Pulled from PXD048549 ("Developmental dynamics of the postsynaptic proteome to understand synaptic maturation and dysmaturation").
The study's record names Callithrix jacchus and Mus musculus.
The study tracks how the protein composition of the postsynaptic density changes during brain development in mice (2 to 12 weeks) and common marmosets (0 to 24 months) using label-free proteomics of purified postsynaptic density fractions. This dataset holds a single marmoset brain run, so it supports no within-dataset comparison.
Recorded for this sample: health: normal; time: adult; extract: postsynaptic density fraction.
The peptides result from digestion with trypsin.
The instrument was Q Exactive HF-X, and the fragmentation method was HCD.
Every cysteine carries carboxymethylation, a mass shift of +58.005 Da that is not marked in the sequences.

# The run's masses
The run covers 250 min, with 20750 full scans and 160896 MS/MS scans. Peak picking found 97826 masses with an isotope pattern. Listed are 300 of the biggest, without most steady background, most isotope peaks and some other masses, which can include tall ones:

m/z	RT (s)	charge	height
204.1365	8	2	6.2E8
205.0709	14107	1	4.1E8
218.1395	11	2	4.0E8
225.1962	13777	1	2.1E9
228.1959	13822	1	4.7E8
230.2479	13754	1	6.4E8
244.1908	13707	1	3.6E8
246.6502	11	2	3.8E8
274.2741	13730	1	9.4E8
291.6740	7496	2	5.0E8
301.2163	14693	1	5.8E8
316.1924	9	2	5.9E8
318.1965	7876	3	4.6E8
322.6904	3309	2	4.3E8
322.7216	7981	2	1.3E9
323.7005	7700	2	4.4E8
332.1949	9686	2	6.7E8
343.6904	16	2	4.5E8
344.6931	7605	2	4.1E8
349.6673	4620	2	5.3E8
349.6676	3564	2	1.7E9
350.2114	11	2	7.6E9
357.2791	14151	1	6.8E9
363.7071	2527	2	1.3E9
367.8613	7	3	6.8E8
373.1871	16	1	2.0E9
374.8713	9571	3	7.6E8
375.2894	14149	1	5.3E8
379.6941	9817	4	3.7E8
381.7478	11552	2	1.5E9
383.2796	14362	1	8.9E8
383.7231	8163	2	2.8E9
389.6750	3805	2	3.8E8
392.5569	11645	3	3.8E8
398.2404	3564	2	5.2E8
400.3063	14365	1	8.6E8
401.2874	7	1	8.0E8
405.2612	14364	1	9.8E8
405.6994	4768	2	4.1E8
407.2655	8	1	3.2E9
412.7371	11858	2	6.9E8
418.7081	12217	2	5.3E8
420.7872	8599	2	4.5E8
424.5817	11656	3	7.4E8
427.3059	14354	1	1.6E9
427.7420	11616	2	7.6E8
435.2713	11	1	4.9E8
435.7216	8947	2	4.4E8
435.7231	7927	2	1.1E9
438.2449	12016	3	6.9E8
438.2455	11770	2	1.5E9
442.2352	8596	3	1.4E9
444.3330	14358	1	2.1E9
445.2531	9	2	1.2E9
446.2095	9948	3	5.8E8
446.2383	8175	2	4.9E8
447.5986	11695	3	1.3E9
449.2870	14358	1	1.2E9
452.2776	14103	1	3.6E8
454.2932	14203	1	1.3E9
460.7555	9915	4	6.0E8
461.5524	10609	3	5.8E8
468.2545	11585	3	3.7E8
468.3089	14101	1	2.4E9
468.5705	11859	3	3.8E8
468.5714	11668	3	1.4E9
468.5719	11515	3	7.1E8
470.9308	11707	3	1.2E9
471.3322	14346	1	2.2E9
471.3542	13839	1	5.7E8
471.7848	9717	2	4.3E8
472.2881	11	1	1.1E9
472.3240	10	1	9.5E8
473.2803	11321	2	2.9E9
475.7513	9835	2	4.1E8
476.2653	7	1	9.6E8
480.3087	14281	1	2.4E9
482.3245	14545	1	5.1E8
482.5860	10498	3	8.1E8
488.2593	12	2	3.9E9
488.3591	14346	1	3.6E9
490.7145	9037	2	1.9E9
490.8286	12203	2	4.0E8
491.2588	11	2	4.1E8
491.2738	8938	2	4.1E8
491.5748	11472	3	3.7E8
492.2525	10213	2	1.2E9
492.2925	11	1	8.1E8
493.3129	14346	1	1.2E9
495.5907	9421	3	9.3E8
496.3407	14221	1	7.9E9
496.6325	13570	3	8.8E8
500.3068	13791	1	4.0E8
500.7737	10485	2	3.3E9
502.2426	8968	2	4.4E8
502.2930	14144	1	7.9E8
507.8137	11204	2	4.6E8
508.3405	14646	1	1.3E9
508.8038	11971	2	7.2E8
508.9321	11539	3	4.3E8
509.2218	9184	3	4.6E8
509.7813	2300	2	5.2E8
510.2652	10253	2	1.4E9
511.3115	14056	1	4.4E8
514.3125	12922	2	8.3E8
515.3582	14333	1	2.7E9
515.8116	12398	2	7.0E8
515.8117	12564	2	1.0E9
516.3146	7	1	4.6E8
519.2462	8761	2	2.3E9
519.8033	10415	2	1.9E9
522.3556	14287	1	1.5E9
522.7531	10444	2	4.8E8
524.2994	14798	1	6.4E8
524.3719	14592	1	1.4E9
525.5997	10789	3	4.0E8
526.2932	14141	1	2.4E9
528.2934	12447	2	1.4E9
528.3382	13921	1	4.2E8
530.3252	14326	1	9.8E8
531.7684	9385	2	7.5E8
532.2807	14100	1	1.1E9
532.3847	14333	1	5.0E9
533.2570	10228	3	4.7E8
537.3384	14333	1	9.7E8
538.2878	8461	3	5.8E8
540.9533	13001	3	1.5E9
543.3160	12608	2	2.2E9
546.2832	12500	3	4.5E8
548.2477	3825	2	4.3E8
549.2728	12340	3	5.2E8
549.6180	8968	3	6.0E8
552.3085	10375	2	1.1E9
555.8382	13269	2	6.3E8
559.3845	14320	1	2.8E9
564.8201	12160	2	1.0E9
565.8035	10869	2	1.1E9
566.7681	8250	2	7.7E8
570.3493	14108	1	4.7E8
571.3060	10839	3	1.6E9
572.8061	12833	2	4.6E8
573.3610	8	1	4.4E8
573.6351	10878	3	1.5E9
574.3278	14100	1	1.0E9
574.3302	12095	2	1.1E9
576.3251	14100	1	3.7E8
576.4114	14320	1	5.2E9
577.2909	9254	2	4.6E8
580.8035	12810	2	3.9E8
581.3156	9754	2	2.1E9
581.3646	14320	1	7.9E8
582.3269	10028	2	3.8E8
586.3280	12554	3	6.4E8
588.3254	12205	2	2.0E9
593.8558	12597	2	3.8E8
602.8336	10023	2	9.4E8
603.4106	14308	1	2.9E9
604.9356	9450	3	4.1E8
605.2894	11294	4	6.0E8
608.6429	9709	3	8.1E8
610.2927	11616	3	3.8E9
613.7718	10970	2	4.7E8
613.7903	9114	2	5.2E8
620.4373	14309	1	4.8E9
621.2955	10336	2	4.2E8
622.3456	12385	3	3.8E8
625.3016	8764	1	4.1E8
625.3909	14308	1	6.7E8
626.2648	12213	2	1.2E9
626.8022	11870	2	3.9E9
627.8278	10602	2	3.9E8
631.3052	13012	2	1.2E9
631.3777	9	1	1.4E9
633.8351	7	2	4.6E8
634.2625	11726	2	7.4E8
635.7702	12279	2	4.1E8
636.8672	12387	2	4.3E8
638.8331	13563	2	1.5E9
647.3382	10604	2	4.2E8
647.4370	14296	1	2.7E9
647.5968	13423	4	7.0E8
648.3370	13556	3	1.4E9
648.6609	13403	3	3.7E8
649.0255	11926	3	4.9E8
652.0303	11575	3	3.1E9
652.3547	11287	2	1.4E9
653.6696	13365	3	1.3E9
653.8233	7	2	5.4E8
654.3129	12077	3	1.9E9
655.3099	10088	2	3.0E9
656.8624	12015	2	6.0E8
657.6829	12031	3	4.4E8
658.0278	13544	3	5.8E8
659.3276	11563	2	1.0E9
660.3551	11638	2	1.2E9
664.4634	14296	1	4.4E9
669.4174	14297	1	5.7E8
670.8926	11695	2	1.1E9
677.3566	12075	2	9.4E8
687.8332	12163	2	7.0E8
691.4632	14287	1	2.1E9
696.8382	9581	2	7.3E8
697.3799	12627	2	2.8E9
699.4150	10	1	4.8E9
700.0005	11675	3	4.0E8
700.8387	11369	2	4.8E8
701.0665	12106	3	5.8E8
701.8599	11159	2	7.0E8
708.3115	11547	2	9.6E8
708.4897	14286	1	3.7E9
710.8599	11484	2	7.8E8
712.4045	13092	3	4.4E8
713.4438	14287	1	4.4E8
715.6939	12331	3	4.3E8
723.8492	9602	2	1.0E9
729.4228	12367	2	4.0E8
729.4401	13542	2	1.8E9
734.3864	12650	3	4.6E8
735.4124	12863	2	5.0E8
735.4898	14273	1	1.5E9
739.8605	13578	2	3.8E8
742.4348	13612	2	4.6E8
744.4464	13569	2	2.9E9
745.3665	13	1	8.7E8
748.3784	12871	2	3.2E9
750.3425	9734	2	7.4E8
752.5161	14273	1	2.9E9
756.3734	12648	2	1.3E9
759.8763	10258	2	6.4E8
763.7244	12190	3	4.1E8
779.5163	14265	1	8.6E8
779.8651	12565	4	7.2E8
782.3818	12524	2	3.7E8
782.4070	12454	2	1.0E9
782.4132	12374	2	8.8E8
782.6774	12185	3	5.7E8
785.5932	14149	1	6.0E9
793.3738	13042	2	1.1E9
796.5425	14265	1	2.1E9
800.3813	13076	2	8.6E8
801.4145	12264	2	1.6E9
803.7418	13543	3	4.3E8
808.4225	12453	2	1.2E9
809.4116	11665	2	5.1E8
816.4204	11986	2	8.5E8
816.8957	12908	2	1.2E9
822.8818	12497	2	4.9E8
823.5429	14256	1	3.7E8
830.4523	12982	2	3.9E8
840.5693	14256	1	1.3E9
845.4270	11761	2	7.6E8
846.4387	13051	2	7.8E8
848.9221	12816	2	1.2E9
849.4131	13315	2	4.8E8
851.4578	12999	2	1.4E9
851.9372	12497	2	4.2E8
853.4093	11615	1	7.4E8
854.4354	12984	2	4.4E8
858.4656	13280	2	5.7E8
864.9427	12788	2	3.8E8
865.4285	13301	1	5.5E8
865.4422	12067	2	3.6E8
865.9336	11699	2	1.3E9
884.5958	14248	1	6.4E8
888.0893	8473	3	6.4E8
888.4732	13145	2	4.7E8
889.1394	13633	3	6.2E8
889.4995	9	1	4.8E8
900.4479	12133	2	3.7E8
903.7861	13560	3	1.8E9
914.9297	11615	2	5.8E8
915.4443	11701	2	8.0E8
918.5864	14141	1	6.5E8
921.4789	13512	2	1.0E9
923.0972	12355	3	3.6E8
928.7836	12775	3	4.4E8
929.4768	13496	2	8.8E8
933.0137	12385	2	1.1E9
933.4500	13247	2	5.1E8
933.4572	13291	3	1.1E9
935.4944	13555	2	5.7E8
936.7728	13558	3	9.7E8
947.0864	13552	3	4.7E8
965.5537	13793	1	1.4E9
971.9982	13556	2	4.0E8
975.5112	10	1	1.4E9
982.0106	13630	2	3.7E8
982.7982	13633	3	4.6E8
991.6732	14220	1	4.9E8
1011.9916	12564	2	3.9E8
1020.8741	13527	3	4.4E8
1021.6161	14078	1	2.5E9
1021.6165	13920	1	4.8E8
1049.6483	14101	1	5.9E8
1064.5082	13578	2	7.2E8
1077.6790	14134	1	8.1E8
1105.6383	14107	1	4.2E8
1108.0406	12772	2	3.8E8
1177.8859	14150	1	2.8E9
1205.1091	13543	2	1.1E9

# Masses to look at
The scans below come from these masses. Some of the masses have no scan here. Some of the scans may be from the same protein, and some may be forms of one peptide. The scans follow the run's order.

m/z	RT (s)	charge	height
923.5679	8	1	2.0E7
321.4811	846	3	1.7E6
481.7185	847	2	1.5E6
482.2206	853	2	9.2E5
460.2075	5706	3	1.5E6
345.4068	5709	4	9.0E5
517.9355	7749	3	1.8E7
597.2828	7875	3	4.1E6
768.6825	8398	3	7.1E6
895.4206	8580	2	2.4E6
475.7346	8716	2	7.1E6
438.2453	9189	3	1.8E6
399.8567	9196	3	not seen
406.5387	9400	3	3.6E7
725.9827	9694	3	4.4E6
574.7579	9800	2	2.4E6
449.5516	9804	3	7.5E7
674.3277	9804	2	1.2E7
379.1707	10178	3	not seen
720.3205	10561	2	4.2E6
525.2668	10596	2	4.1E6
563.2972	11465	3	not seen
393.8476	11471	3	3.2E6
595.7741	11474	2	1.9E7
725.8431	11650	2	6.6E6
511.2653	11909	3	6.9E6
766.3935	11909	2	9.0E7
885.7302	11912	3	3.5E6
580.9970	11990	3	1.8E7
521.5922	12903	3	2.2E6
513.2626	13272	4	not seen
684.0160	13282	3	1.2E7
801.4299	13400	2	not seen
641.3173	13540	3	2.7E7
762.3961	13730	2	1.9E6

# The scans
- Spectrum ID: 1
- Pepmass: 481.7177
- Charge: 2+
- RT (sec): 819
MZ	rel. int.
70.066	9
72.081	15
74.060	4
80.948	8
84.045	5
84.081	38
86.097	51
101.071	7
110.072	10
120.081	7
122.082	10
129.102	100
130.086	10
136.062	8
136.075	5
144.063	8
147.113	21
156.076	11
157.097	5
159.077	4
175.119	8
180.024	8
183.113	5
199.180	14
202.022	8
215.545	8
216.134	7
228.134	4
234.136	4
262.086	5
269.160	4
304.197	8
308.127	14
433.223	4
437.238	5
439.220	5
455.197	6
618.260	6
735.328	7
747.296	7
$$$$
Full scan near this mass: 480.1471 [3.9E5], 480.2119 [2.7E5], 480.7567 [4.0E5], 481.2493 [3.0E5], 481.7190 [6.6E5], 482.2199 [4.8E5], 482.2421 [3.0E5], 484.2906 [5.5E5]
Interpretation: SKEYFCK (prob. 99%)
Source protein: Peroxiredoxin-1 (PRDX1, U3E5N5)
Peak annotations: 84.045 [immonium E-H2O]; 84.081 [immonium K-NH3]; 120.081 [immonium F]; 129.102 [y1-H2O]; 130.086 [y1-NH3]; 136.075 [immonium Y]; 147.113 [y1]; 216.134 [b2]; 308.127 [y2]; 455.197 [y3]; 618.260 [y4]; 747.296 [y5]

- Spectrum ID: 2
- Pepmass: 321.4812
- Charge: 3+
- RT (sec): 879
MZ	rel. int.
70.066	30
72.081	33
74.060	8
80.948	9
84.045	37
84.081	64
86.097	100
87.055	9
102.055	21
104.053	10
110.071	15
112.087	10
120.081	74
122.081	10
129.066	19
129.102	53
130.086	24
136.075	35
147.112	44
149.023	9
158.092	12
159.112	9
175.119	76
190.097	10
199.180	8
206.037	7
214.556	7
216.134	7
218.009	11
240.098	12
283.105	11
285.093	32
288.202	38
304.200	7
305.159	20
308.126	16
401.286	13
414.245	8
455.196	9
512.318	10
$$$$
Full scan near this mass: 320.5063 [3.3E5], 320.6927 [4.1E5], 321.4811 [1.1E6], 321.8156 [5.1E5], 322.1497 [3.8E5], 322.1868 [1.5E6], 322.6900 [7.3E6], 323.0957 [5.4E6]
Same neutral mass as scan 1, in a different charge state. Shared peaks include scan 1's b2, y1, y2 and y3.
Interpretation: SKEYFCK (prob. 90%)
Source protein: Peroxiredoxin-1 (PRDX1, U3E5N5)
Peak annotations: 74.060 [y1^2+]; 84.045 [immonium E-H2O]; 84.081 [immonium K-NH3]; 102.055 [immonium E]; 120.081 [immonium F]; 129.102 [y1-H2O]; 130.086 [y1-NH3]; 136.075 [immonium Y]; 147.112 [y1]; 216.134 [b2]; 308.126 [y2]; 455.196 [y3]

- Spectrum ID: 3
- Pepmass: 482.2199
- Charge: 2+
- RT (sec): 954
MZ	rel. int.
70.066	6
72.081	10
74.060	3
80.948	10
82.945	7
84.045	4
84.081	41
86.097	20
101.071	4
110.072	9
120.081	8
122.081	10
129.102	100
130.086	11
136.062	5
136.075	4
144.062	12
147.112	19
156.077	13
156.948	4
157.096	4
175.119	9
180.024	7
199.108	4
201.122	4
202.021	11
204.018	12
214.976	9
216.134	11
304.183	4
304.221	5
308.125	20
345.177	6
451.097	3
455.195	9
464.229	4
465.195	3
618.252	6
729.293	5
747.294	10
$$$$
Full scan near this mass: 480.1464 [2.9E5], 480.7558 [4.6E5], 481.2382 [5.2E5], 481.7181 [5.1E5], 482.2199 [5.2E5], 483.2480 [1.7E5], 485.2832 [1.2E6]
Interpretation: SKEYFCK isolated at M+1 (prob. 99%)
Source protein: Peroxiredoxin-1 (PRDX1, U3E5N5)
Peak annotations: 84.045 [immonium E-H2O]; 84.081 [immonium K-NH3]; 120.081 [immonium F]; 129.102 [y1-H2O]; 130.086 [y1-NH3]; 136.075 [immonium Y]; 147.112 [y1]; 199.108 [b2-NH3]; 216.134 [b2]; 308.125 [y2]; 345.177 [b3]; 455.195 [y3]; 618.252 [y4]; 729.293 [y5-H2O]; 747.294 [y5]

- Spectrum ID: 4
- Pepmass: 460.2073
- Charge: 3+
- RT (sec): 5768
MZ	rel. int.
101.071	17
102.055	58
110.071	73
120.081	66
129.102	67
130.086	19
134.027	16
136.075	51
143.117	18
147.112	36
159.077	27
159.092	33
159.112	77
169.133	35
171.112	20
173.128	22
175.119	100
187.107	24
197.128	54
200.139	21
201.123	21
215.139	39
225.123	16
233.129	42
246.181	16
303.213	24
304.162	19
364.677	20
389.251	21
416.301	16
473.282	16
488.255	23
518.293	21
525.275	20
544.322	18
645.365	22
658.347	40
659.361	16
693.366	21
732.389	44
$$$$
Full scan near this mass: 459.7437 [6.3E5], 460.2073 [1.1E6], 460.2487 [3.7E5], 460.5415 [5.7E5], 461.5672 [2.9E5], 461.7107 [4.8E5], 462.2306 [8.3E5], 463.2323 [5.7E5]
Interpretation: CSHFDADEIKR (prob. 90%)
Source protein: Calcineurin subunit B type 1 (Ppp3r1, Q63810, Mus musculus)
Peak annotations: 102.055 [immonium E]; 110.071 [immonium H]; 120.081 [immonium F]; 134.027 [a1]; 175.119 [y1]; 200.139 [y3-NH3^2+]; 303.213 [y2]; 416.301 [y3]; 488.255 [y8-H2O^2+]

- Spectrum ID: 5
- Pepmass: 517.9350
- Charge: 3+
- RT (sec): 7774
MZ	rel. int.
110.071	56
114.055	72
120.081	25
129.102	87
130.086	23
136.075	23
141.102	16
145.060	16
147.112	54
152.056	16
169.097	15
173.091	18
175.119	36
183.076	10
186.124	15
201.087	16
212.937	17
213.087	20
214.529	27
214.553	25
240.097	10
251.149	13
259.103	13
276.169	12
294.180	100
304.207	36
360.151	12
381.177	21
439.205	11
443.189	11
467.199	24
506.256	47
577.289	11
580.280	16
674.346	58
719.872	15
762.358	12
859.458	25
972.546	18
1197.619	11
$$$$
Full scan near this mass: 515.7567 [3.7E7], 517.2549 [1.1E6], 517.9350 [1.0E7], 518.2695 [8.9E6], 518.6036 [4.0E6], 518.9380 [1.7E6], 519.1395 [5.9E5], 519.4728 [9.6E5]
Interpretation: (+42.01)-ASGNAHIGKPAPDFK (prob. 99%)
Source protein: Peroxiredoxin-1 (PRDX1, U3E5N5)
Peak annotations: 110.071 [immonium H]; 114.055 [b1]; 120.081 [immonium F]; 129.102 [y1-H2O]; 130.086 [y1-NH3]; 141.102 [internal PA-CO]; 145.060 [internal SG]; 147.112 [y1]; 169.097 [internal PA]; 173.091 [a2]; 183.076 [b2-H2O]; 186.124 [internal GK]; 201.087 [b2]; 213.087 [internal PD]; 240.097 [b3-H2O]; 251.149 [internal HI]; 259.103 [internal SGN]; 276.169 [y2-H2O]; 294.180 [y2]; 360.151 [internal PDF]; 381.177 [internal PAPD]; 443.189 [b5]; 506.256 [y4]; 577.289 [y5]; 674.346 [y6]; 719.872 [y14^2+]; 859.458 [y8]; 972.546 [y9]

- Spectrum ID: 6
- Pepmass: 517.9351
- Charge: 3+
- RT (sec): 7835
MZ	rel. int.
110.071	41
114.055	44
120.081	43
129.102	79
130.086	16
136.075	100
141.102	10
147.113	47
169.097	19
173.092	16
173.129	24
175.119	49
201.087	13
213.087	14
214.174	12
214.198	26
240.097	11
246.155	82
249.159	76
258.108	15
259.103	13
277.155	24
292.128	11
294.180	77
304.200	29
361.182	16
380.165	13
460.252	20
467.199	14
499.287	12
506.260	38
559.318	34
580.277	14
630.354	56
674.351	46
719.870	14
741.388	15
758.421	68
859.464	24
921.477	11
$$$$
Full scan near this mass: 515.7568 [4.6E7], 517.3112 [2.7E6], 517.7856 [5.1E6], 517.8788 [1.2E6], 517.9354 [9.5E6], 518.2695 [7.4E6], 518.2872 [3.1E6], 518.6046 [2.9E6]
Same precursor as scan 5. Recurring here: scan 5's b1, b2, y1, y2, y4, y6, y8 and y14^2+.
Interpretation: (+42.01)-ASGNAHIGKPAPDFK (prob. 99%)
Source protein: Peroxiredoxin-1 (PRDX1, U3E5N5)
Peak annotations: 110.071 [immonium H]; 114.055 [b1]; 120.081 [immonium F]; 129.102 [y1-H2O]; 130.086 [y1-NH3]; 147.113 [y1]; 173.092 [a2]; 201.087 [b2]; 240.097 [b3-H2O]; 258.108 [b3]; 259.103 [internal SGN]; 277.155 [y2-NH3]; 294.180 [y2]; 380.165 [internal GNAH]; 506.260 [y4]; 674.351 [y6]; 719.870 [y14^2+]; 859.464 [y8]
Probably mixed in: LYQAVVDAR [z=2] - 175.119 [y1]; 246.155 [y2]; 361.182 [y3]; 460.252 [y4]; 559.318 [y5]; 630.354 [y6]; 921.477 [y8]

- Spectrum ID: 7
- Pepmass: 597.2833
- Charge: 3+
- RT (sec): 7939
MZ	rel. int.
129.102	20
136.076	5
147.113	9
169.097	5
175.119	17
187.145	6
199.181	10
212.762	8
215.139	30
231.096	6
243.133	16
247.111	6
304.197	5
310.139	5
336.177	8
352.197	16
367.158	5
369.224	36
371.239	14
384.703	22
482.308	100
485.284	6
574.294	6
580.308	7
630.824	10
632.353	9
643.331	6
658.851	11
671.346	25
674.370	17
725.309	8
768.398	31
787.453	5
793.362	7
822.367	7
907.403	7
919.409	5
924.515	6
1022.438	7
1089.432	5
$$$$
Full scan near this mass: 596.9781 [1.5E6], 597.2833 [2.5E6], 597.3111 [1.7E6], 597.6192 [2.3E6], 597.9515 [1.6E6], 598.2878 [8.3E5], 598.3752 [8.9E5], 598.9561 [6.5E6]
Interpretation: EPAPPN(+0.98)GSAAEPPAEAGAR (prob. 75%)
Source protein: Paralemmin-1 (PALM, U3B7V4), if the peptide is right
Peak annotations: 175.119 [y1]; 310.139 [internal PPN(+0.98)]; 336.177 [y7^2+]; 367.158 [internal PPN(+0.98)G]; 384.703 [y8^2+]; 574.294 [y6]; 671.346 [y7]; 768.398 [y8]; 822.367 [b9]; 1022.438 [b11]

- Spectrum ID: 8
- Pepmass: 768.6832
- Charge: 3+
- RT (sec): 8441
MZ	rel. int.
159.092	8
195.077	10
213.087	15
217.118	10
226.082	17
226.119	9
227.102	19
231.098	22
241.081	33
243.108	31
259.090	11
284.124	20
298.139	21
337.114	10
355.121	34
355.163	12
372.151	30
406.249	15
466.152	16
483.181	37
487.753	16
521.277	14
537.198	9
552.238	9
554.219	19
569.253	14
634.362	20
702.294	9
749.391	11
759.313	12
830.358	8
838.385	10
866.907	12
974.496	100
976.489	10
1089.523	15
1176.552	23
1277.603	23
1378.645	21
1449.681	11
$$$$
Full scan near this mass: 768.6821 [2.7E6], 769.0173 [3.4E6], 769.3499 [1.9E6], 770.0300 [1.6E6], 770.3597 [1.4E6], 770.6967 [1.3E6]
Interpretation: EENQAGPEATTSDPQDLDMKK (prob. 99%)
Source protein: Paralemmin-1 (PALM, U3B7V4)
Peak annotations: 213.087 [internal DP]; 226.119 [internal PQ]; 227.102 [internal PE]; 231.098 [a2]; 241.081 [b2-H2O]; 243.108 [internal NQ]; 259.090 [b2]; 284.124 [internal GPE]; 298.139 [internal PEA]; 355.121 [b3-H2O]; 355.163 [internal AGPE]; 372.151 [internal ENQ]; 406.249 [y3]; 483.181 [b4-H2O]; 487.753 [y8^2+]; 521.277 [y4]; 554.219 [b5-H2O]; 569.253 [internal PQDLD]; 634.362 [y5]; 749.391 [y6]; 838.385 [y15^2+]; 866.907 [y16^2+]; 974.496 [y8]; 1089.523 [y9]; 1176.552 [y10]; 1277.603 [y11]; 1378.645 [y12]; 1449.681 [y13]

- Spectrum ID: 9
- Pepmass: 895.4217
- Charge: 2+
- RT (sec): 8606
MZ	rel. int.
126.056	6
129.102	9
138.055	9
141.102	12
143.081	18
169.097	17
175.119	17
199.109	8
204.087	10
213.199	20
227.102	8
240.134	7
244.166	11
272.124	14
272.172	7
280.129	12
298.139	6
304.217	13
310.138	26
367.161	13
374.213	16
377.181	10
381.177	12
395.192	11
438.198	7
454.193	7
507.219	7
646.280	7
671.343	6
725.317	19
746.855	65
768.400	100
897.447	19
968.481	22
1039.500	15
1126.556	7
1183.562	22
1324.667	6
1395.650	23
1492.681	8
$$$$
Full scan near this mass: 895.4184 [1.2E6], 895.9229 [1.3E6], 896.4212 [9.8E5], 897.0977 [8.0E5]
Interpretation: EPAPPN(+0.98)GSAAEPPAEAGAR (prob. 95%)
Source protein: Paralemmin-1 (PALM, U3B7V4)
Peak annotations: 141.102 [internal PA-CO]; 143.081 [internal AA]; 169.097 [internal PA]; 175.119 [y1]; 199.109 [a2]; 227.102 [b2]; 272.124 [internal AAE]; 280.129 [b3-H2O]; 298.139 [b3]; 310.138 [internal PPN(+0.98)]; 367.161 [internal PPN(+0.98)G]; 374.213 [y4]; 377.181 [b4-H2O]; 381.177 [internal APPN(+0.98)]; 395.192 [b4]; 454.193 [internal PPN(+0.98)GS]; 646.280 [b7-H2O]; 671.343 [y7]; 746.855 [y16^2+]; 768.400 [y8]; 897.447 [y9]; 968.481 [y10]; 1039.500 [y11]; 1126.556 [y12]; 1183.562 [y13]; 1395.650 [y15]; 1492.681 [y16]

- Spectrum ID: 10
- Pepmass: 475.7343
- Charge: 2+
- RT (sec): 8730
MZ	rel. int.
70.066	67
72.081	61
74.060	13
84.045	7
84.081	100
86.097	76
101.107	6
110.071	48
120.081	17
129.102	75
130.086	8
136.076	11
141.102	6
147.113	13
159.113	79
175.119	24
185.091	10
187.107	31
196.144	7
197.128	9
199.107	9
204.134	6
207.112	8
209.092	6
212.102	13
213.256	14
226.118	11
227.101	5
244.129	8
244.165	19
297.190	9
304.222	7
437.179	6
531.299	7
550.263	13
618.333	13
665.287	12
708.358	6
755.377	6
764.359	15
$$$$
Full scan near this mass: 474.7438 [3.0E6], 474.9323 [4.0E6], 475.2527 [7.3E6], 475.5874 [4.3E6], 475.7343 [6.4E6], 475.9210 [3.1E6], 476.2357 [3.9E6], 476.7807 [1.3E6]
Interpretation: SVVDLTCR (prob. 85%)
Source protein: Glyceraldehyde-3-phosphate dehydrogenase (GAPDH, F7EMI9) (or a close relative)
Peak annotations: 72.081 [immonium V]; 74.060 [immonium T]; 86.097 [immonium L/I]; 159.113 [a2]; 175.119 [y1]; 187.107 [b2]; 437.179 [y3]; 550.263 [y4]; 665.287 [y5]; 764.359 [y6]

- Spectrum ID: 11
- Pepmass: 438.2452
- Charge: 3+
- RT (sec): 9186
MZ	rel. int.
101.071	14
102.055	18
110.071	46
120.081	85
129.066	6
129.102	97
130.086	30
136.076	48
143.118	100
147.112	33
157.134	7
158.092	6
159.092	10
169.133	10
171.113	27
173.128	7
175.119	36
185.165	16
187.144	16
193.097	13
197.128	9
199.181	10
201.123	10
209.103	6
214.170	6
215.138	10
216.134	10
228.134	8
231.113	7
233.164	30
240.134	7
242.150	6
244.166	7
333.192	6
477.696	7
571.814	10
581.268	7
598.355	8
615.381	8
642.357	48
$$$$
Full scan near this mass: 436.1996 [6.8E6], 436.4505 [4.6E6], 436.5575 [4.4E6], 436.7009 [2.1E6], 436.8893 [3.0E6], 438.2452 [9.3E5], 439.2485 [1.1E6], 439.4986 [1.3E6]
Interpretation: GLGLDSKPELQR (prob. 90%)
Source protein: Actin-associated protein FAM107A (FAM107A, A0A8I3WM83)
Peak annotations: 101.071 [immonium Q]; 102.055 [immonium E]; 143.118 [a2]; 158.092 [y1-NH3]; 171.113 [b2]; 175.119 [y1]; 228.134 [b3]; 571.814 [y10^2+]; 642.357 [y5]

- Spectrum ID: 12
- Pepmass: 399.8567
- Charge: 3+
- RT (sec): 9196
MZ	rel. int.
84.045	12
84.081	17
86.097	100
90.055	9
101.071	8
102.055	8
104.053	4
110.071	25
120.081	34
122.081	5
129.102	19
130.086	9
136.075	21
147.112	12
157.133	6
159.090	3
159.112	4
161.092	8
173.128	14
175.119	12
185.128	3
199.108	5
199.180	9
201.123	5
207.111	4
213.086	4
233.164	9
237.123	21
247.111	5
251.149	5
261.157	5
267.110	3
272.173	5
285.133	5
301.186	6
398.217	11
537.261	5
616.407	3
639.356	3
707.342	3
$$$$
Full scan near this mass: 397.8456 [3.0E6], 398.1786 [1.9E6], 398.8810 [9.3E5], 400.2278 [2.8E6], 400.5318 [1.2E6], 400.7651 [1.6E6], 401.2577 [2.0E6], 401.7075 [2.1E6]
Interpretation: TYPEHEFFK (prob. 90%)
Source protein: EVI5-like protein isoform 1 (EVI5L, U3CRE3)
Peak annotations: 84.045 [immonium E-H2O]; 84.081 [immonium K-NH3]; 102.055 [immonium E]; 110.071 [immonium H]; 120.081 [immonium F]; 129.102 [y1-H2O]; 130.086 [y1-NH3]; 136.075 [immonium Y]; 147.112 [y1]; 237.123 [a2]; 247.111 [b2-H2O]; 707.342 [y5]

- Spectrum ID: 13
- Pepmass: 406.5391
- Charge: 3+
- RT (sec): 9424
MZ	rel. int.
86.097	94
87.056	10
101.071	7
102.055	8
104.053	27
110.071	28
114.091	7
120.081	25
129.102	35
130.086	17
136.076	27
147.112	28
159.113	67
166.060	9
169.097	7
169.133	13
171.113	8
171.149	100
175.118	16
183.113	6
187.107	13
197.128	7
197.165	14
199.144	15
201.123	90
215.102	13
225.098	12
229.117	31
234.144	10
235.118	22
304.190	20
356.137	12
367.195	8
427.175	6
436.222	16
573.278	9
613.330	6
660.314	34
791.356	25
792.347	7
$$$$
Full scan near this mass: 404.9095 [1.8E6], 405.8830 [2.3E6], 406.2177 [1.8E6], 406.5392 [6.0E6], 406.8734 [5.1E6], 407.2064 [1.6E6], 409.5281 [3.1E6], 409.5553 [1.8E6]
Interpretation: VVDLMSHMASK (prob. 99%)
Source protein: Glyceraldehyde-3-phosphate dehydrogenase (GAPDH, F7EMI9)
Peak annotations: 86.097 [immonium L/I]; 104.053 [immonium M]; 110.071 [immonium H]; 129.102 [y1-H2O]; 130.086 [y1-NH3]; 147.112 [y1]; 171.149 [a2]; 187.107 [internal VD-CO]; 199.144 [b2]; 201.123 [internal DL-CO]; 215.102 [internal VD]; 225.098 [internal SH]; 229.117 [internal DL]; 234.144 [y2]; 356.137 [internal MSH]; 427.175 [internal SHMA]; 436.222 [y4]; 573.278 [y5]; 660.314 [y6]; 791.356 [y7]

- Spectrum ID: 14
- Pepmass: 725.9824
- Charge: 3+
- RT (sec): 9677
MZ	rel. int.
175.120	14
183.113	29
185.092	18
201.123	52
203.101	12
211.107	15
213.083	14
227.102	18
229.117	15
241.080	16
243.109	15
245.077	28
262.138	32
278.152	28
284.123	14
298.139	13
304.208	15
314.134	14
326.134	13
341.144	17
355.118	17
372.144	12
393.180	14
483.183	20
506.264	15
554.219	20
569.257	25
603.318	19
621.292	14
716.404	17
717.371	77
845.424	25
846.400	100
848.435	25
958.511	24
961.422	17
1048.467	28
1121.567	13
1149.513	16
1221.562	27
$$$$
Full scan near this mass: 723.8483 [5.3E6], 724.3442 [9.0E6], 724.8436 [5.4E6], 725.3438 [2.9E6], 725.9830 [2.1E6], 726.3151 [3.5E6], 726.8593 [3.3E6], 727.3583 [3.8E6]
Against scan 8, this peptide measures about 128.10 Da lighter. Shifted by that mass: scan 8's y3 to 278.152 (y2 here), y4 to 393.180 (y3 here), y5 to 506.264 (y4 here), y6 to 621.292 (y5 here), y8 to 846.400 (y7 here).
Interpretation: EENQAGPEATTSDPQDLDMK (prob. 90%)
Source protein: Paralemmin-1 (PALM, U3B7V4)
Peak annotations: 241.080 [b2-H2O]; 278.152 [y2]; 284.123 [internal GPE]; 298.139 [internal PEA]; 341.144 [internal DPQ]; 355.118 [b3-H2O]; 393.180 [y3]; 483.183 [b4-H2O]; 506.264 [y4]; 554.219 [b5-H2O]; 569.257 [internal PQDLD]; 621.292 [y5]; 846.400 [y7]; 961.422 [y8]; 1048.467 [y9]; 1149.513 [y10]
Probably mixed in: TTEYLQPNPAYR [z=2] - 175.120 [y1]; 203.101 [b2]; 717.371 [y6]; 845.424 [y7]; 958.511 [y8]; 1121.567 [y9]

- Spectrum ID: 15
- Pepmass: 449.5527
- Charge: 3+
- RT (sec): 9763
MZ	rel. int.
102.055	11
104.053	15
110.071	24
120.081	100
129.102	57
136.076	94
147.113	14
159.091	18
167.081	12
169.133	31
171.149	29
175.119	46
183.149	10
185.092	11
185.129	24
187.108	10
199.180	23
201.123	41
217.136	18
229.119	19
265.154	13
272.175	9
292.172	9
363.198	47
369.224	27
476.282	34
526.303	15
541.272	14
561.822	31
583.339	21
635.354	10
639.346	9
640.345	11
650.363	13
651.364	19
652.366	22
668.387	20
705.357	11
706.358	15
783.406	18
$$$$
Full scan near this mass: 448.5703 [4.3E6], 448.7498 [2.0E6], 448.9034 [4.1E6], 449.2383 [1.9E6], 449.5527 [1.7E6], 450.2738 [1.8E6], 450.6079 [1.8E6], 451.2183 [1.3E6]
Interpretation: VVDLMSHMASKE (prob. 60%)
Source protein: Glyceraldehyde-3-phosphate dehydrogenase (GAPDH, F7EMI9), if the peptide is right
Peak annotations: 102.055 [immonium E]; 104.053 [immonium M]; 110.071 [immonium H]; 171.149 [a2]
Probably mixed in: KLDSGGFYITSR [z=3] - 175.119 [y1]; 363.198 [y3]; 476.282 [y4]; 639.346 [y5]; 705.357 [b7]

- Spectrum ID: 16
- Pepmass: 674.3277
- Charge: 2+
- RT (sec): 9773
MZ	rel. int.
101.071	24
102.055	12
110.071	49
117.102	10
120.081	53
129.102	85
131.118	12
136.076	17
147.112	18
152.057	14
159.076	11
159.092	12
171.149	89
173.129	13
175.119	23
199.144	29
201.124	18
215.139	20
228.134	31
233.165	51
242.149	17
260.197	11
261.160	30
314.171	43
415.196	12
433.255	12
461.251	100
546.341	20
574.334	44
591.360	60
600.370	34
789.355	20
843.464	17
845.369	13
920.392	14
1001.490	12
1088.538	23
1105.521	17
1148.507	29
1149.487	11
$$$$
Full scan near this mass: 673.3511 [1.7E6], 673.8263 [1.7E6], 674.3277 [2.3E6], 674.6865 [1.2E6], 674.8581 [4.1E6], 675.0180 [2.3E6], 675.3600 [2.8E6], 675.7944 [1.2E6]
Interpretation: VVDLMSHMASKE isolated at M+1 (prob. 70%)
Source protein: Glyceraldehyde-3-phosphate dehydrogenase (GAPDH, F7EMI9), if the peptide is right
Peak annotations: 102.055 [immonium E]; 110.071 [immonium H]; 171.149 [a2]; 199.144 [b2]; 314.171 [b3]; 789.355 [y7]; 920.392 [y8]; 1148.507 [y10]

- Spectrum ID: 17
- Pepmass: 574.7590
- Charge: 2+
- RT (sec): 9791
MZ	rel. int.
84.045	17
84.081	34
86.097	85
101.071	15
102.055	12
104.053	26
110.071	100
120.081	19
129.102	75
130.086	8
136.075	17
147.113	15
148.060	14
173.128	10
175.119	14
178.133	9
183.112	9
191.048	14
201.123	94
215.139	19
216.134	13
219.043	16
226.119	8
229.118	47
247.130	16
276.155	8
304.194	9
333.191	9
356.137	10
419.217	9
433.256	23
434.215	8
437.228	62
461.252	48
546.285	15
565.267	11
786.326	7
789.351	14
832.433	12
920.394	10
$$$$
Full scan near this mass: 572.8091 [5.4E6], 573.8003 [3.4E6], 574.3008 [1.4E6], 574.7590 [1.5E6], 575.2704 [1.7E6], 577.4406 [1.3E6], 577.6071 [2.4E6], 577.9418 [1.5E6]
Interpretation: DLMSHMASKE (prob. 85%)
Source protein: Glyceraldehyde-3-phosphate dehydrogenase (GAPDH, F7EMI9)
Peak annotations: 84.045 [immonium E-H2O]; 84.081 [immonium K-NH3]; 86.097 [immonium L/I]; 102.055 [immonium E]; 104.053 [immonium M]; 110.071 [immonium H]; 148.060 [y1]; 201.123 [a2]; 216.134 [internal SK]; 229.118 [b2]; 276.155 [y2]; 356.137 [internal MSH]; 565.267 [y5]; 786.326 [b7]; 789.351 [y7]; 920.394 [y8]

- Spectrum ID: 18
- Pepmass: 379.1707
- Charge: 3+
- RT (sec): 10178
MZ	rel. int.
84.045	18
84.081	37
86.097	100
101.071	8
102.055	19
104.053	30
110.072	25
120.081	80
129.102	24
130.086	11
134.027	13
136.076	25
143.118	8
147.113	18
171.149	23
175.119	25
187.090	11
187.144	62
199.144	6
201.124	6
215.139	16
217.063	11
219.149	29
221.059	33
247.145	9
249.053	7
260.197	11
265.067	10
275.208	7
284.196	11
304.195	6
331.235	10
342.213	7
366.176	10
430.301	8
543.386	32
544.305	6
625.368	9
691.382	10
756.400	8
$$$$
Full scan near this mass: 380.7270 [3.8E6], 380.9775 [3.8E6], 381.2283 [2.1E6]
Interpretation: SCMMLDHLK (prob. 85%)
Source protein: Isocitrate dehydrogenase [NAD] subunit gamma 1, mitochondrial (Idh3g, P70404, Mus musculus)
Peak annotations: 84.081 [immonium K-NH3]; 86.097 [immonium L/I]; 104.053 [immonium M]; 110.072 [immonium H]; 129.102 [y1-H2O]; 130.086 [y1-NH3]; 147.113 [y1]; 221.059 [a2]; 249.053 [b2]; 260.197 [y2]; 366.176 [internal LDH]; 625.368 [y5]; 756.400 [y6]

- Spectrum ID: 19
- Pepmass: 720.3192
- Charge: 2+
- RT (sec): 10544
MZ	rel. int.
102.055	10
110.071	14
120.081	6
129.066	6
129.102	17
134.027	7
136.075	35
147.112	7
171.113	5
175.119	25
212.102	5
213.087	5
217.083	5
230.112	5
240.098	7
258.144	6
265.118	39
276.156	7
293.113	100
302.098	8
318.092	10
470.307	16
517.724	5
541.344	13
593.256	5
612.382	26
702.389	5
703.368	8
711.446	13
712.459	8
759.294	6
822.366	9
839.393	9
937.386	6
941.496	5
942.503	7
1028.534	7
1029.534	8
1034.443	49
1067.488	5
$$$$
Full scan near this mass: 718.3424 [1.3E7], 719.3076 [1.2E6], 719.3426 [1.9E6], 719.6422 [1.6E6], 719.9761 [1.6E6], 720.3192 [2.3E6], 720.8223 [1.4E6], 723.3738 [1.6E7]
Interpretation: YEIPDTQMADEK (prob. 99%)
Source protein: Acid-sensing ion channel 1 (Asic1, Q6NXK8, Mus musculus)
Peak annotations: 102.055 [immonium E]; 129.102 [y1-H2O]; 136.075 [immonium Y]; 147.112 [y1]; 212.102 [internal TQ-H2O]; 213.087 [internal PD]; 217.083 [internal DT]; 230.112 [internal TQ]; 258.144 [y2-H2O]; 265.118 [a2]; 276.156 [y2]; 293.113 [b2]; 517.724 [y9^2+]; 593.256 [y5]; 822.366 [y7]; 937.386 [y8]; 1034.443 [y9]

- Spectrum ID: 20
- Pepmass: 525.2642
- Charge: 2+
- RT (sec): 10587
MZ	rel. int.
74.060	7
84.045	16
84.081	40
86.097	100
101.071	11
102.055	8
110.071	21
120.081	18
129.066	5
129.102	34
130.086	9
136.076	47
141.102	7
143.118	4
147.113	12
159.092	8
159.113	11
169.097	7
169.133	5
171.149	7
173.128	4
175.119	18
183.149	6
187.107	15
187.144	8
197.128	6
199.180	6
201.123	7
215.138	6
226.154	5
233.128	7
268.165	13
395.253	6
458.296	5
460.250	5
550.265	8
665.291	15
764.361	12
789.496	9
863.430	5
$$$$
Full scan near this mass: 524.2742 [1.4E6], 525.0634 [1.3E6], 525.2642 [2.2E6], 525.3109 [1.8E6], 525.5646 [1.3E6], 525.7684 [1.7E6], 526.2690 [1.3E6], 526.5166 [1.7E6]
Against scan 10, the neutral mass is about 99.06 Da heavier. Shared peaks include that scan's y1, y4, y5 and y6.
Interpretation: VSVVDLTCR (prob. 90%)
Source protein: Glyceraldehyde-3-phosphate dehydrogenase (GAPDH, F7EMI9) (or a close relative)
Peak annotations: 74.060 [immonium T]; 86.097 [immonium L/I]; 159.113 [a2]; 169.097 [b2-H2O]; 175.119 [y1]; 187.107 [b2]; 268.165 [b3-H2O]; 550.265 [y4]; 665.291 [y5]; 764.361 [y6]; 863.430 [y7]

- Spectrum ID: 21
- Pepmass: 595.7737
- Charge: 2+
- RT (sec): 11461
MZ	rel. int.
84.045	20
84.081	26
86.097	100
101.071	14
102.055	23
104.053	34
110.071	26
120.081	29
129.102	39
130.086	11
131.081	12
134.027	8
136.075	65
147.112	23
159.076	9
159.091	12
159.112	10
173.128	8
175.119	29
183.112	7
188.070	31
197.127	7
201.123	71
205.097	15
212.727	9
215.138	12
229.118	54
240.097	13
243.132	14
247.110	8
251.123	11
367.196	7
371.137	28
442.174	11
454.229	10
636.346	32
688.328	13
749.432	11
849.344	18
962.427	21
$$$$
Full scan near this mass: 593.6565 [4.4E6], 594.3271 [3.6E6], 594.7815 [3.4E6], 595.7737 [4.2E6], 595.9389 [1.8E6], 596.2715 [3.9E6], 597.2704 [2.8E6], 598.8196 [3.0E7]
Interpretation: VELCSFSGYK (prob. 99%)
Source protein: Large ribosomal subunit protein eL24 (Rpl24, Q8BP67, Mus musculus)
Peak annotations: 84.045 [immonium E-H2O]; 84.081 [immonium K-NH3]; 86.097 [immonium L/I]; 102.055 [immonium E]; 120.081 [immonium F]; 129.102 [y1-H2O]; 130.086 [y1-NH3]; 136.075 [immonium Y]; 147.112 [y1]; 201.123 [a2]; 215.138 [internal EL-CO]; 229.118 [b2]; 243.132 [internal EL]; 367.196 [y3]; 454.229 [y4]; 688.328 [y6]; 849.344 [y7]; 962.427 [y8]

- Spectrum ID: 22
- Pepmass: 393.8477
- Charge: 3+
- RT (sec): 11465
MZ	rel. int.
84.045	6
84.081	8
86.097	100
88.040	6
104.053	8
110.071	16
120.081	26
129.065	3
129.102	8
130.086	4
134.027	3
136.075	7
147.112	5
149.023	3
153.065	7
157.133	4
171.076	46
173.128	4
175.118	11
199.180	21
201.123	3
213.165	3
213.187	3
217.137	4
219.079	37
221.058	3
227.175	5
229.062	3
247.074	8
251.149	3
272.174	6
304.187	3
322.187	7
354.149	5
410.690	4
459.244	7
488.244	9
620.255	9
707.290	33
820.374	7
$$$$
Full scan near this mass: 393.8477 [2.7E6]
Interpretation: DMLLSCHFR (prob. 99%)
Source protein: Acid-sensing ion channel 1 (Asic1, Q6NXK8, Mus musculus)
Peak annotations: 86.097 [immonium L/I]; 88.040 [a1]; 104.053 [immonium M]; 110.071 [immonium H]; 120.081 [immonium F]; 173.128 [internal LS-CO]; 175.118 [y1]; 199.180 [internal LL-CO]; 201.123 [internal LS]; 219.079 [a2]; 227.175 [internal LL]; 229.062 [b2-H2O]; 247.074 [b2]; 322.187 [y2]; 354.149 [y5^2+]; 410.690 [y6^2+]; 459.244 [y3]; 620.255 [y4]; 707.290 [y5]; 820.374 [y6]

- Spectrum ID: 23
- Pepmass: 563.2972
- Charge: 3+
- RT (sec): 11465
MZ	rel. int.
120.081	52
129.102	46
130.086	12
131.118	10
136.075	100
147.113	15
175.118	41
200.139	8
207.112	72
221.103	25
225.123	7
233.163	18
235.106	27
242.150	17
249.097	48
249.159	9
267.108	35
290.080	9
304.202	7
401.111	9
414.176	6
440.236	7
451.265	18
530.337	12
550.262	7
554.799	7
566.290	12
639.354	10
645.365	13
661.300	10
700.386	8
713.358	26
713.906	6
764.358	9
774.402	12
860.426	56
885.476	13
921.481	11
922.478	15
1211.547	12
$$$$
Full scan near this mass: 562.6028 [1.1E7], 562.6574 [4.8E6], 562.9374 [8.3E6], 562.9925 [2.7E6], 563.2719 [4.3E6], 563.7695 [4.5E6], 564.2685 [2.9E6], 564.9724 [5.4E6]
Interpretation: RVPTANVSVVDLTCR (prob. 45%)
Source protein: Glyceraldehyde-3-phosphate dehydrogenase (GAPDH, F7EMI9), if the peptide is right
Peak annotations: 120.081 [b2-NH3^2+]; 175.118 [y1]; 550.262 [y4]; 639.354 [b6]; 764.358 [y6]

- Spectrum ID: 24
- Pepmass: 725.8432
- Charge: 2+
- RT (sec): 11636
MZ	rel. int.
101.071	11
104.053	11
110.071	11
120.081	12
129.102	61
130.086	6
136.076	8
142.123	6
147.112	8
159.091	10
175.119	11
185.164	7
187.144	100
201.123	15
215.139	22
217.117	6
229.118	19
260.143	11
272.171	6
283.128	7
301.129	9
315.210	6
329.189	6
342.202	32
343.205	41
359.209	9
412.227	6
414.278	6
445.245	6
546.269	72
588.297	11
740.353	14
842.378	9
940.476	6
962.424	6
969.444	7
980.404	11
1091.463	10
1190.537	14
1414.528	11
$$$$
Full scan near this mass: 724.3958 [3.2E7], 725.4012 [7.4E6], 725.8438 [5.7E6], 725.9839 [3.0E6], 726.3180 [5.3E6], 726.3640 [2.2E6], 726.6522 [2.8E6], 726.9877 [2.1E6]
Interpretation: MKVELCSFSGYK isolated at M+1 (prob. 85%)
Source protein: Large ribosomal subunit protein eL24 (Rpl24, Q8BP67, Mus musculus)
Peak annotations: 104.053 [immonium M]; 120.081 [immonium F]; 129.102 [y1-H2O]; 130.086 [y1-NH3]; 136.076 [immonium Y]; 147.112 [y1]; 260.143 [b2]; 359.209 [b3]; 962.424 [y8]; 1091.463 [y9]; 1190.537 [y10]

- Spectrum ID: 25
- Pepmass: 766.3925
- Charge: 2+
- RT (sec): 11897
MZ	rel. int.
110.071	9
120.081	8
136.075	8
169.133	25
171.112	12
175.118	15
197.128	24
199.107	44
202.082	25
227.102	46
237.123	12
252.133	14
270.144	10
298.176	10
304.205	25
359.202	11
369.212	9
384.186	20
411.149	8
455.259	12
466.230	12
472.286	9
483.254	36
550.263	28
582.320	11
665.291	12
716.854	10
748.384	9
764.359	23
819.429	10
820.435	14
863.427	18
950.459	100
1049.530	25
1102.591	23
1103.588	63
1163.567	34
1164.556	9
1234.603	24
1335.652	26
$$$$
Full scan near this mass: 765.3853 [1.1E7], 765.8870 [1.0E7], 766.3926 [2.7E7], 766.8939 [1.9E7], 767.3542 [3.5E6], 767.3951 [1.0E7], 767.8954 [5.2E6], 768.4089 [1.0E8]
Relative to scan 20, this peptide measures about 482.26 Da heavier. Shared peaks include scan 20's y1, y4, y5, y6 and y7.
Interpretation: VPTANVSVVDLTCR (prob. 99%)
Source protein: Glyceraldehyde-3-phosphate dehydrogenase (GAPDH, F7EMI9)
Peak annotations: 169.133 [a2]; 171.112 [internal PT-CO]; 175.118 [y1]; 197.128 [b2]; 199.107 [internal PT]; 252.133 [internal PTA-H2O]; 270.144 [internal PTA]; 298.176 [b3]; 369.212 [b4]; 384.186 [internal PTAN]; 455.259 [a5]; 466.230 [b5-NH3]; 483.254 [b5]; 550.263 [y4]; 582.320 [b6]; 665.291 [y5]; 716.854 [y13^2+]; 764.359 [y6]; 863.427 [y7]; 950.459 [y8]; 1049.530 [y9]; 1163.567 [y10]; 1234.603 [y11]; 1335.652 [y12]
Probably mixed in: SNPEPSVAFELPSR [z=2] - 202.082 [b2]; 359.202 [y3]; 472.286 [y4]; 819.429 [y7]; 1102.591 [y10]

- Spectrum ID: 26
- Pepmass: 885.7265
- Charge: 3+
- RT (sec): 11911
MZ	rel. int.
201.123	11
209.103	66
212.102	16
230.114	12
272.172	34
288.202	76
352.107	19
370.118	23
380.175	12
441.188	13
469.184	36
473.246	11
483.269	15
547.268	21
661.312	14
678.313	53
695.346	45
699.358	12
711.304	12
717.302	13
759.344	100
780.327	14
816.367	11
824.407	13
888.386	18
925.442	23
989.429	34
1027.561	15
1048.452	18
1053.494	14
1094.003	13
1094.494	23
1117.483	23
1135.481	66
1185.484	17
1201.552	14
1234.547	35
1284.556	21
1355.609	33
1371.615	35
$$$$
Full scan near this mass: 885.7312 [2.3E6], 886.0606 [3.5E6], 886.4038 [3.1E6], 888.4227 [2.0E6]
Interpretation: HACVPVDFEEVHVSSNADEEDIR (prob. 99%)
Source protein: Isocitrate dehydrogenase [NAD] subunit gamma 1, mitochondrial (Idh3g, P70404, Mus musculus)
Peak annotations: 209.103 [b2]; 288.202 [y2]; 352.107 [b3-H2O]; 370.118 [b3]; 441.188 [a4]; 469.184 [b4]; 661.312 [y5]; 711.304 [b12^2+]; 717.302 [internal PVDFEE]; 780.327 [b7]; 989.429 [b18-NH3^2+]; 1048.452 [y9]; 1094.003 [y19^2+]; 1117.483 [y10-H2O]; 1135.481 [y10]; 1185.484 [b10]; 1234.547 [y11]; 1284.556 [b11]; 1371.615 [y12]

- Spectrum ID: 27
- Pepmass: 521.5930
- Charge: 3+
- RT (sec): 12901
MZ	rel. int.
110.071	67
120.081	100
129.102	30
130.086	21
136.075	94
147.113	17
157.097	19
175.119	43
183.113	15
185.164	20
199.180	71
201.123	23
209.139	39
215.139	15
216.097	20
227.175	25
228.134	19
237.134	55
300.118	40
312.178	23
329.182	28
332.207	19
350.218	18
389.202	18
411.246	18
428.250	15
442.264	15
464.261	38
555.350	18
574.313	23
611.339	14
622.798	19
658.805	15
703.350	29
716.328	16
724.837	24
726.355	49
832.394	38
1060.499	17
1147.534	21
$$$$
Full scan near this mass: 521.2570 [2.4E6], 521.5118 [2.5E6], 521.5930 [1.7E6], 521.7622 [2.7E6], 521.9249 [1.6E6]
Interpretation: not identified

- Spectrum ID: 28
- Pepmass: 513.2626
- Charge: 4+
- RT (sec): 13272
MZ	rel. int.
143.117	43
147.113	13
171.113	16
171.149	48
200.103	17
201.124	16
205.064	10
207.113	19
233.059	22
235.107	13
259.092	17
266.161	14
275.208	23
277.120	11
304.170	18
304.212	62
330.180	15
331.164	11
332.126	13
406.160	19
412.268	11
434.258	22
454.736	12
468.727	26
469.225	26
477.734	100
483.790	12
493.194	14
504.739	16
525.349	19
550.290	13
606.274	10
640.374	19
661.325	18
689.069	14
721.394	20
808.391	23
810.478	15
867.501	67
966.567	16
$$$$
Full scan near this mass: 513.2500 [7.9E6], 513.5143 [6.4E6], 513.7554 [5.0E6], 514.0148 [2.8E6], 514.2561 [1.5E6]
Interpretation: ISFEEFCAVVGGLDIHKK (prob. 99%)
Source protein: Calcineurin subunit B type 1 (Ppp3r1, Q63810, Mus musculus)
Peak annotations: 147.113 [y1]; 201.124 [b2]; 275.208 [y2]; 330.180 [b3-H2O]; 332.126 [internal CAV]; 406.160 [internal FEE]; 412.268 [y3]; 434.258 [y8^2+]; 483.790 [y9^2+]; 493.194 [internal SFEE]; 525.349 [y4]; 606.274 [b5]; 640.374 [y5]; 810.478 [y7]; 867.501 [y8]; 966.567 [y9]

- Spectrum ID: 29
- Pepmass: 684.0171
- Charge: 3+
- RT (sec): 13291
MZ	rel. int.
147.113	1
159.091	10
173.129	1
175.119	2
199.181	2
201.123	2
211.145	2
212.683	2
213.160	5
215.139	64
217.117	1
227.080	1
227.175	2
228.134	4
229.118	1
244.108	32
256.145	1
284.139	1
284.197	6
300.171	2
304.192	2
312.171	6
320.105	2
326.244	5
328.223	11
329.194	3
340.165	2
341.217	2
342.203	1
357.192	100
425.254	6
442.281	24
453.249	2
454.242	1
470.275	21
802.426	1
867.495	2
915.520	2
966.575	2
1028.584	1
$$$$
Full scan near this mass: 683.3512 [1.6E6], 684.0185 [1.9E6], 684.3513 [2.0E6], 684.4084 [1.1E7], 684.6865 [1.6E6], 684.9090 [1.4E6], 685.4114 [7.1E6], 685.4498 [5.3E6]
Same neutral mass as scan 28, at another charge and at about the same time. Recurring here: scan 28's b2, y1, y8 and y9.
Interpretation: ISFEEFCAVVGGLDIHKK (prob. 60%)
Source protein: Calcineurin subunit B type 1 (Ppp3r1, Q63810, Mus musculus), if the peptide is right
Peak annotations: 147.113 [y1]; 173.129 [a2]; 201.123 [b2]; 425.254 [y8-H2O^2+]; 867.495 [y8]; 966.575 [y9]

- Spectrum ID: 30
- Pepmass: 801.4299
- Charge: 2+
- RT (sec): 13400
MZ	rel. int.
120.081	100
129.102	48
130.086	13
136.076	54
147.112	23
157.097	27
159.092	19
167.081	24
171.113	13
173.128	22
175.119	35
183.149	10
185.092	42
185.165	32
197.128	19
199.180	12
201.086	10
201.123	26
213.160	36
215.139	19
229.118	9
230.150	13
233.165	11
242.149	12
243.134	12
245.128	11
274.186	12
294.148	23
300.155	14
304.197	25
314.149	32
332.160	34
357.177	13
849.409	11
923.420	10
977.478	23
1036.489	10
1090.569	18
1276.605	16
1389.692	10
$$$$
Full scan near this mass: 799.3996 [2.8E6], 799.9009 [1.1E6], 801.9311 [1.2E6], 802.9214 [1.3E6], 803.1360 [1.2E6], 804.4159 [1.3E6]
Interpretation: LVLGELQDELMSVR (prob. 99%)
Source protein: EVI5-like protein isoform 1 (EVI5L, U3CRE3)
Peak annotations: 175.119 [y1]; 185.165 [a2]; 213.160 [b2]; 274.186 [y2]; 300.155 [internal LGE]; 357.177 [internal LQD]; 849.409 [y7]; 977.478 [y8]; 1090.569 [y9]; 1276.605 [y11]; 1389.692 [y12]

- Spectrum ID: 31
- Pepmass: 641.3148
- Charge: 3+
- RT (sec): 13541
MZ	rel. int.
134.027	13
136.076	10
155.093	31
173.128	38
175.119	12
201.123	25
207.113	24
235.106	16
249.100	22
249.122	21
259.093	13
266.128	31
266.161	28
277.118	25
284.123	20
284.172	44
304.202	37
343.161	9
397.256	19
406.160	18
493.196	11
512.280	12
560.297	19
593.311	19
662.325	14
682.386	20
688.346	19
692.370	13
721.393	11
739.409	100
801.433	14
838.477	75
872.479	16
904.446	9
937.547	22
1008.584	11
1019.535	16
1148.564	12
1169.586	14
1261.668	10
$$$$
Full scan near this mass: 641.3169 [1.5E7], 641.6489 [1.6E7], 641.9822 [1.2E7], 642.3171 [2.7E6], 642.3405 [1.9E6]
Against scan 28, the neutral mass is about 128.10 Da lighter. The peaks in common include scan 28's b2. Moved by the same mass: scan 28's y3 to 284.172 (y2 here), y4 to 397.256 (y3 here), y5 to 512.280 (y4 here), y7 to 682.386 (y6 here), y8 to 739.409 (y7 here).
Interpretation: ISFEEFCAVVGGLDIHK (prob. 99%)
Source protein: Calcineurin subunit B type 1 (Ppp3r1, Q63810, Mus musculus)
Peak annotations: 173.128 [a2]; 201.123 [b2]; 207.113 [internal SF-CO]; 235.106 [internal SF]; 249.122 [internal FE-CO]; 259.093 [internal EE]; 266.161 [y2-H2O]; 277.118 [internal FE]; 284.172 [y2]; 343.161 [internal GGLD]; 397.256 [y3]; 406.160 [internal FEE]; 493.196 [internal SFEE]; 512.280 [y4]; 682.386 [y6]; 721.393 [y7-H2O]; 739.409 [y7]; 838.477 [y8]; 937.547 [y9]; 1008.584 [y10]
Probably mixed in: HQPADLLEFALQHFTR [z=3] - 175.119 [y1]; 560.297 [y4]; 662.325 [b6]; 801.433 [y6]; 872.479 [y7]; 904.446 [b8]; 1019.535 [y8]; 1261.668 [y10]

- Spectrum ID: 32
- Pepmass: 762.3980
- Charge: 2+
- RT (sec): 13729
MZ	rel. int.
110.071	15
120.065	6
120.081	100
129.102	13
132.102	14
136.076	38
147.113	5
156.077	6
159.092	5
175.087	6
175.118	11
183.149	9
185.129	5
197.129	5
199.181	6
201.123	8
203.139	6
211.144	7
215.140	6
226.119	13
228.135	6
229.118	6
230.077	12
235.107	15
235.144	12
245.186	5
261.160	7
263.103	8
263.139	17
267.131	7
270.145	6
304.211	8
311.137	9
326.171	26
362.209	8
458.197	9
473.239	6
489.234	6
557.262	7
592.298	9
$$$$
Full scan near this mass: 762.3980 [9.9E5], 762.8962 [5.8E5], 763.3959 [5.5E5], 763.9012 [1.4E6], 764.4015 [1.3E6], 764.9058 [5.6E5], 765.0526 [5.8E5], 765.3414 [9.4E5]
Interpretation: YVVLFFYPLDFT (prob. 55%)
Source protein: Peroxiredoxin-1 (PRDX1, U3E5N5), if the peptide is right
Peak annotations: 120.065 [y1]; 120.081 [immonium F]; 136.076 [immonium Y]; 183.149 [internal PL-CO]; 201.123 [internal LD-CO]; 211.144 [internal PL]; 229.118 [internal LD]; 235.107 [internal DF-CO]; 235.144 [a2]; 261.160 [internal LF]; 263.103 [internal DF]; 263.139 [b2]; 267.131 [y2]; 311.137 [internal FY]; 326.171 [internal PLD]; 362.209 [b3]; 473.239 [internal PLDF]; 489.234 [internal YPLD]; 592.298 [y5]

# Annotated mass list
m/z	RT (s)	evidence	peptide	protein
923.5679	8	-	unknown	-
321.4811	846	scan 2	SKEYFCK	PRDX1
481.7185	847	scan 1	SKEYFCK	PRDX1
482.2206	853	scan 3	SKEYFCK isolated at M+1	PRDX1
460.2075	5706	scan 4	CSHFDADEIKR	Ppp3r1
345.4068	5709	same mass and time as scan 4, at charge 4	CSHFDADEIKR	Ppp3r1
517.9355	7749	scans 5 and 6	(+42.01)-ASGNAHIGKPAPDFK	PRDX1
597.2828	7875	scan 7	EPAPPN(+0.98)GSAAEPPAEAGAR (uncertain)	PALM, if the peptide is right
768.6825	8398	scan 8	EENQAGPEATTSDPQDLDMKK	PALM
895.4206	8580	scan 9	EPAPPN(+0.98)GSAAEPPAEAGAR	PALM
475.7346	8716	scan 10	SVVDLTCR	GAPDH (or a close relative)
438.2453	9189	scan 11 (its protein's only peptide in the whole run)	GLGLDSKPELQR	FAM107A (rests on one peptide)
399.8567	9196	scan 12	TYPEHEFFK	EVI5L
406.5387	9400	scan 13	VVDLMSHMASK	GAPDH
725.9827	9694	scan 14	EENQAGPEATTSDPQDLDMK	PALM
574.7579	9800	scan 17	DLMSHMASKE	GAPDH
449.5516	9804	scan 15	VVDLMSHMASKE (uncertain)	GAPDH, if the peptide is right
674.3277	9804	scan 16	VVDLMSHMASKE isolated at M+1 (uncertain)	GAPDH, if the peptide is right
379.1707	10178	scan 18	SCMMLDHLK	Idh3g
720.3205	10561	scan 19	YEIPDTQMADEK	Asic1
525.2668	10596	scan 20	VSVVDLTCR	GAPDH (or a close relative)
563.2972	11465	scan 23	RVPTANVSVVDLTCR (only a guess)	GAPDH, if the peptide is right
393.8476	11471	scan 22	DMLLSCHFR	Asic1
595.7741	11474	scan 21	VELCSFSGYK	Rpl24
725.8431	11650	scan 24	MKVELCSFSGYK isolated at M+1	Rpl24
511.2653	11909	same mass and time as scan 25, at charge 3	VPTANVSVVDLTCR	GAPDH
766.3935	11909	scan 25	VPTANVSVVDLTCR	GAPDH
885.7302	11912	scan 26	HACVPVDFEEVHVSSNADEEDIR	Idh3g
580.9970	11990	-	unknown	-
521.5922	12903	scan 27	unknown	-
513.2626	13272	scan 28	ISFEEFCAVVGGLDIHKK	Ppp3r1
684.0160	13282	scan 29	ISFEEFCAVVGGLDIHKK (uncertain)	Ppp3r1, if the peptide is right
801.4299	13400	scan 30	LVLGELQDELMSVR	EVI5L
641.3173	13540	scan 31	ISFEEFCAVVGGLDIHK	Ppp3r1
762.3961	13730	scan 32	YVVLFFYPLDFT (uncertain)	PRDX1, if the peptide is right

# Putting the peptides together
- Scans 1, 2, 3, 5 and 6: 2 peptides of Peroxiredoxin-1 (PRDX1, U3E5N5). These scans cover residues 2-16 and 190-196 of its 198 residues. Scan 32 may belong here too.
- Scans 4, 28 and 31: 3 peptides of Calcineurin subunit B type 1 (Ppp3r1, Q63810, Mus musculus). These scans cover residues 12-22 and 148-165 of its 170 residues. Scan 29 may belong here too.
- Scans 8, 9 and 14: 3 peptides of Paralemmin-1 (PALM, U3B7V4). These scans cover residues 331-370 of its 379 residues. Scan 7 may belong here too.
- Scans 10, 13, 17, 20 and 25: 5 peptides of Glyceraldehyde-3-phosphate dehydrogenase (GAPDH, F7EMI9). These scans cover residues 235-248 and 324-335 of its 335 residues. 2 of the peptides could also come from a close relative. Scans 15, 16 and 23 may belong here too.
- Scans 12 and 30: 2 peptides of EVI5-like protein isoform 1 (EVI5L, U3CRE3). These scans cover residues 161-169 and 564-577 of its 805 residues.
- Scans 18 and 26: 2 peptides of Isocitrate dehydrogenase [NAD] subunit gamma 1, mitochondrial (Idh3g, P70404, Mus musculus). These scans cover residues 79-101 and 332-340 of its 393 residues.
- Scans 19 and 22: 2 peptides of Acid-sensing ion channel 1 (Asic1, Q6NXK8, Mus musculus). These scans cover residues 122-133 and 167-175 of its 526 residues.
- Scans 21 and 24: 2 peptides of Large ribosomal subunit protein eL24 (Rpl24, Q8BP67, Mus musculus). These scans cover residues 1-12 of its 157 residues.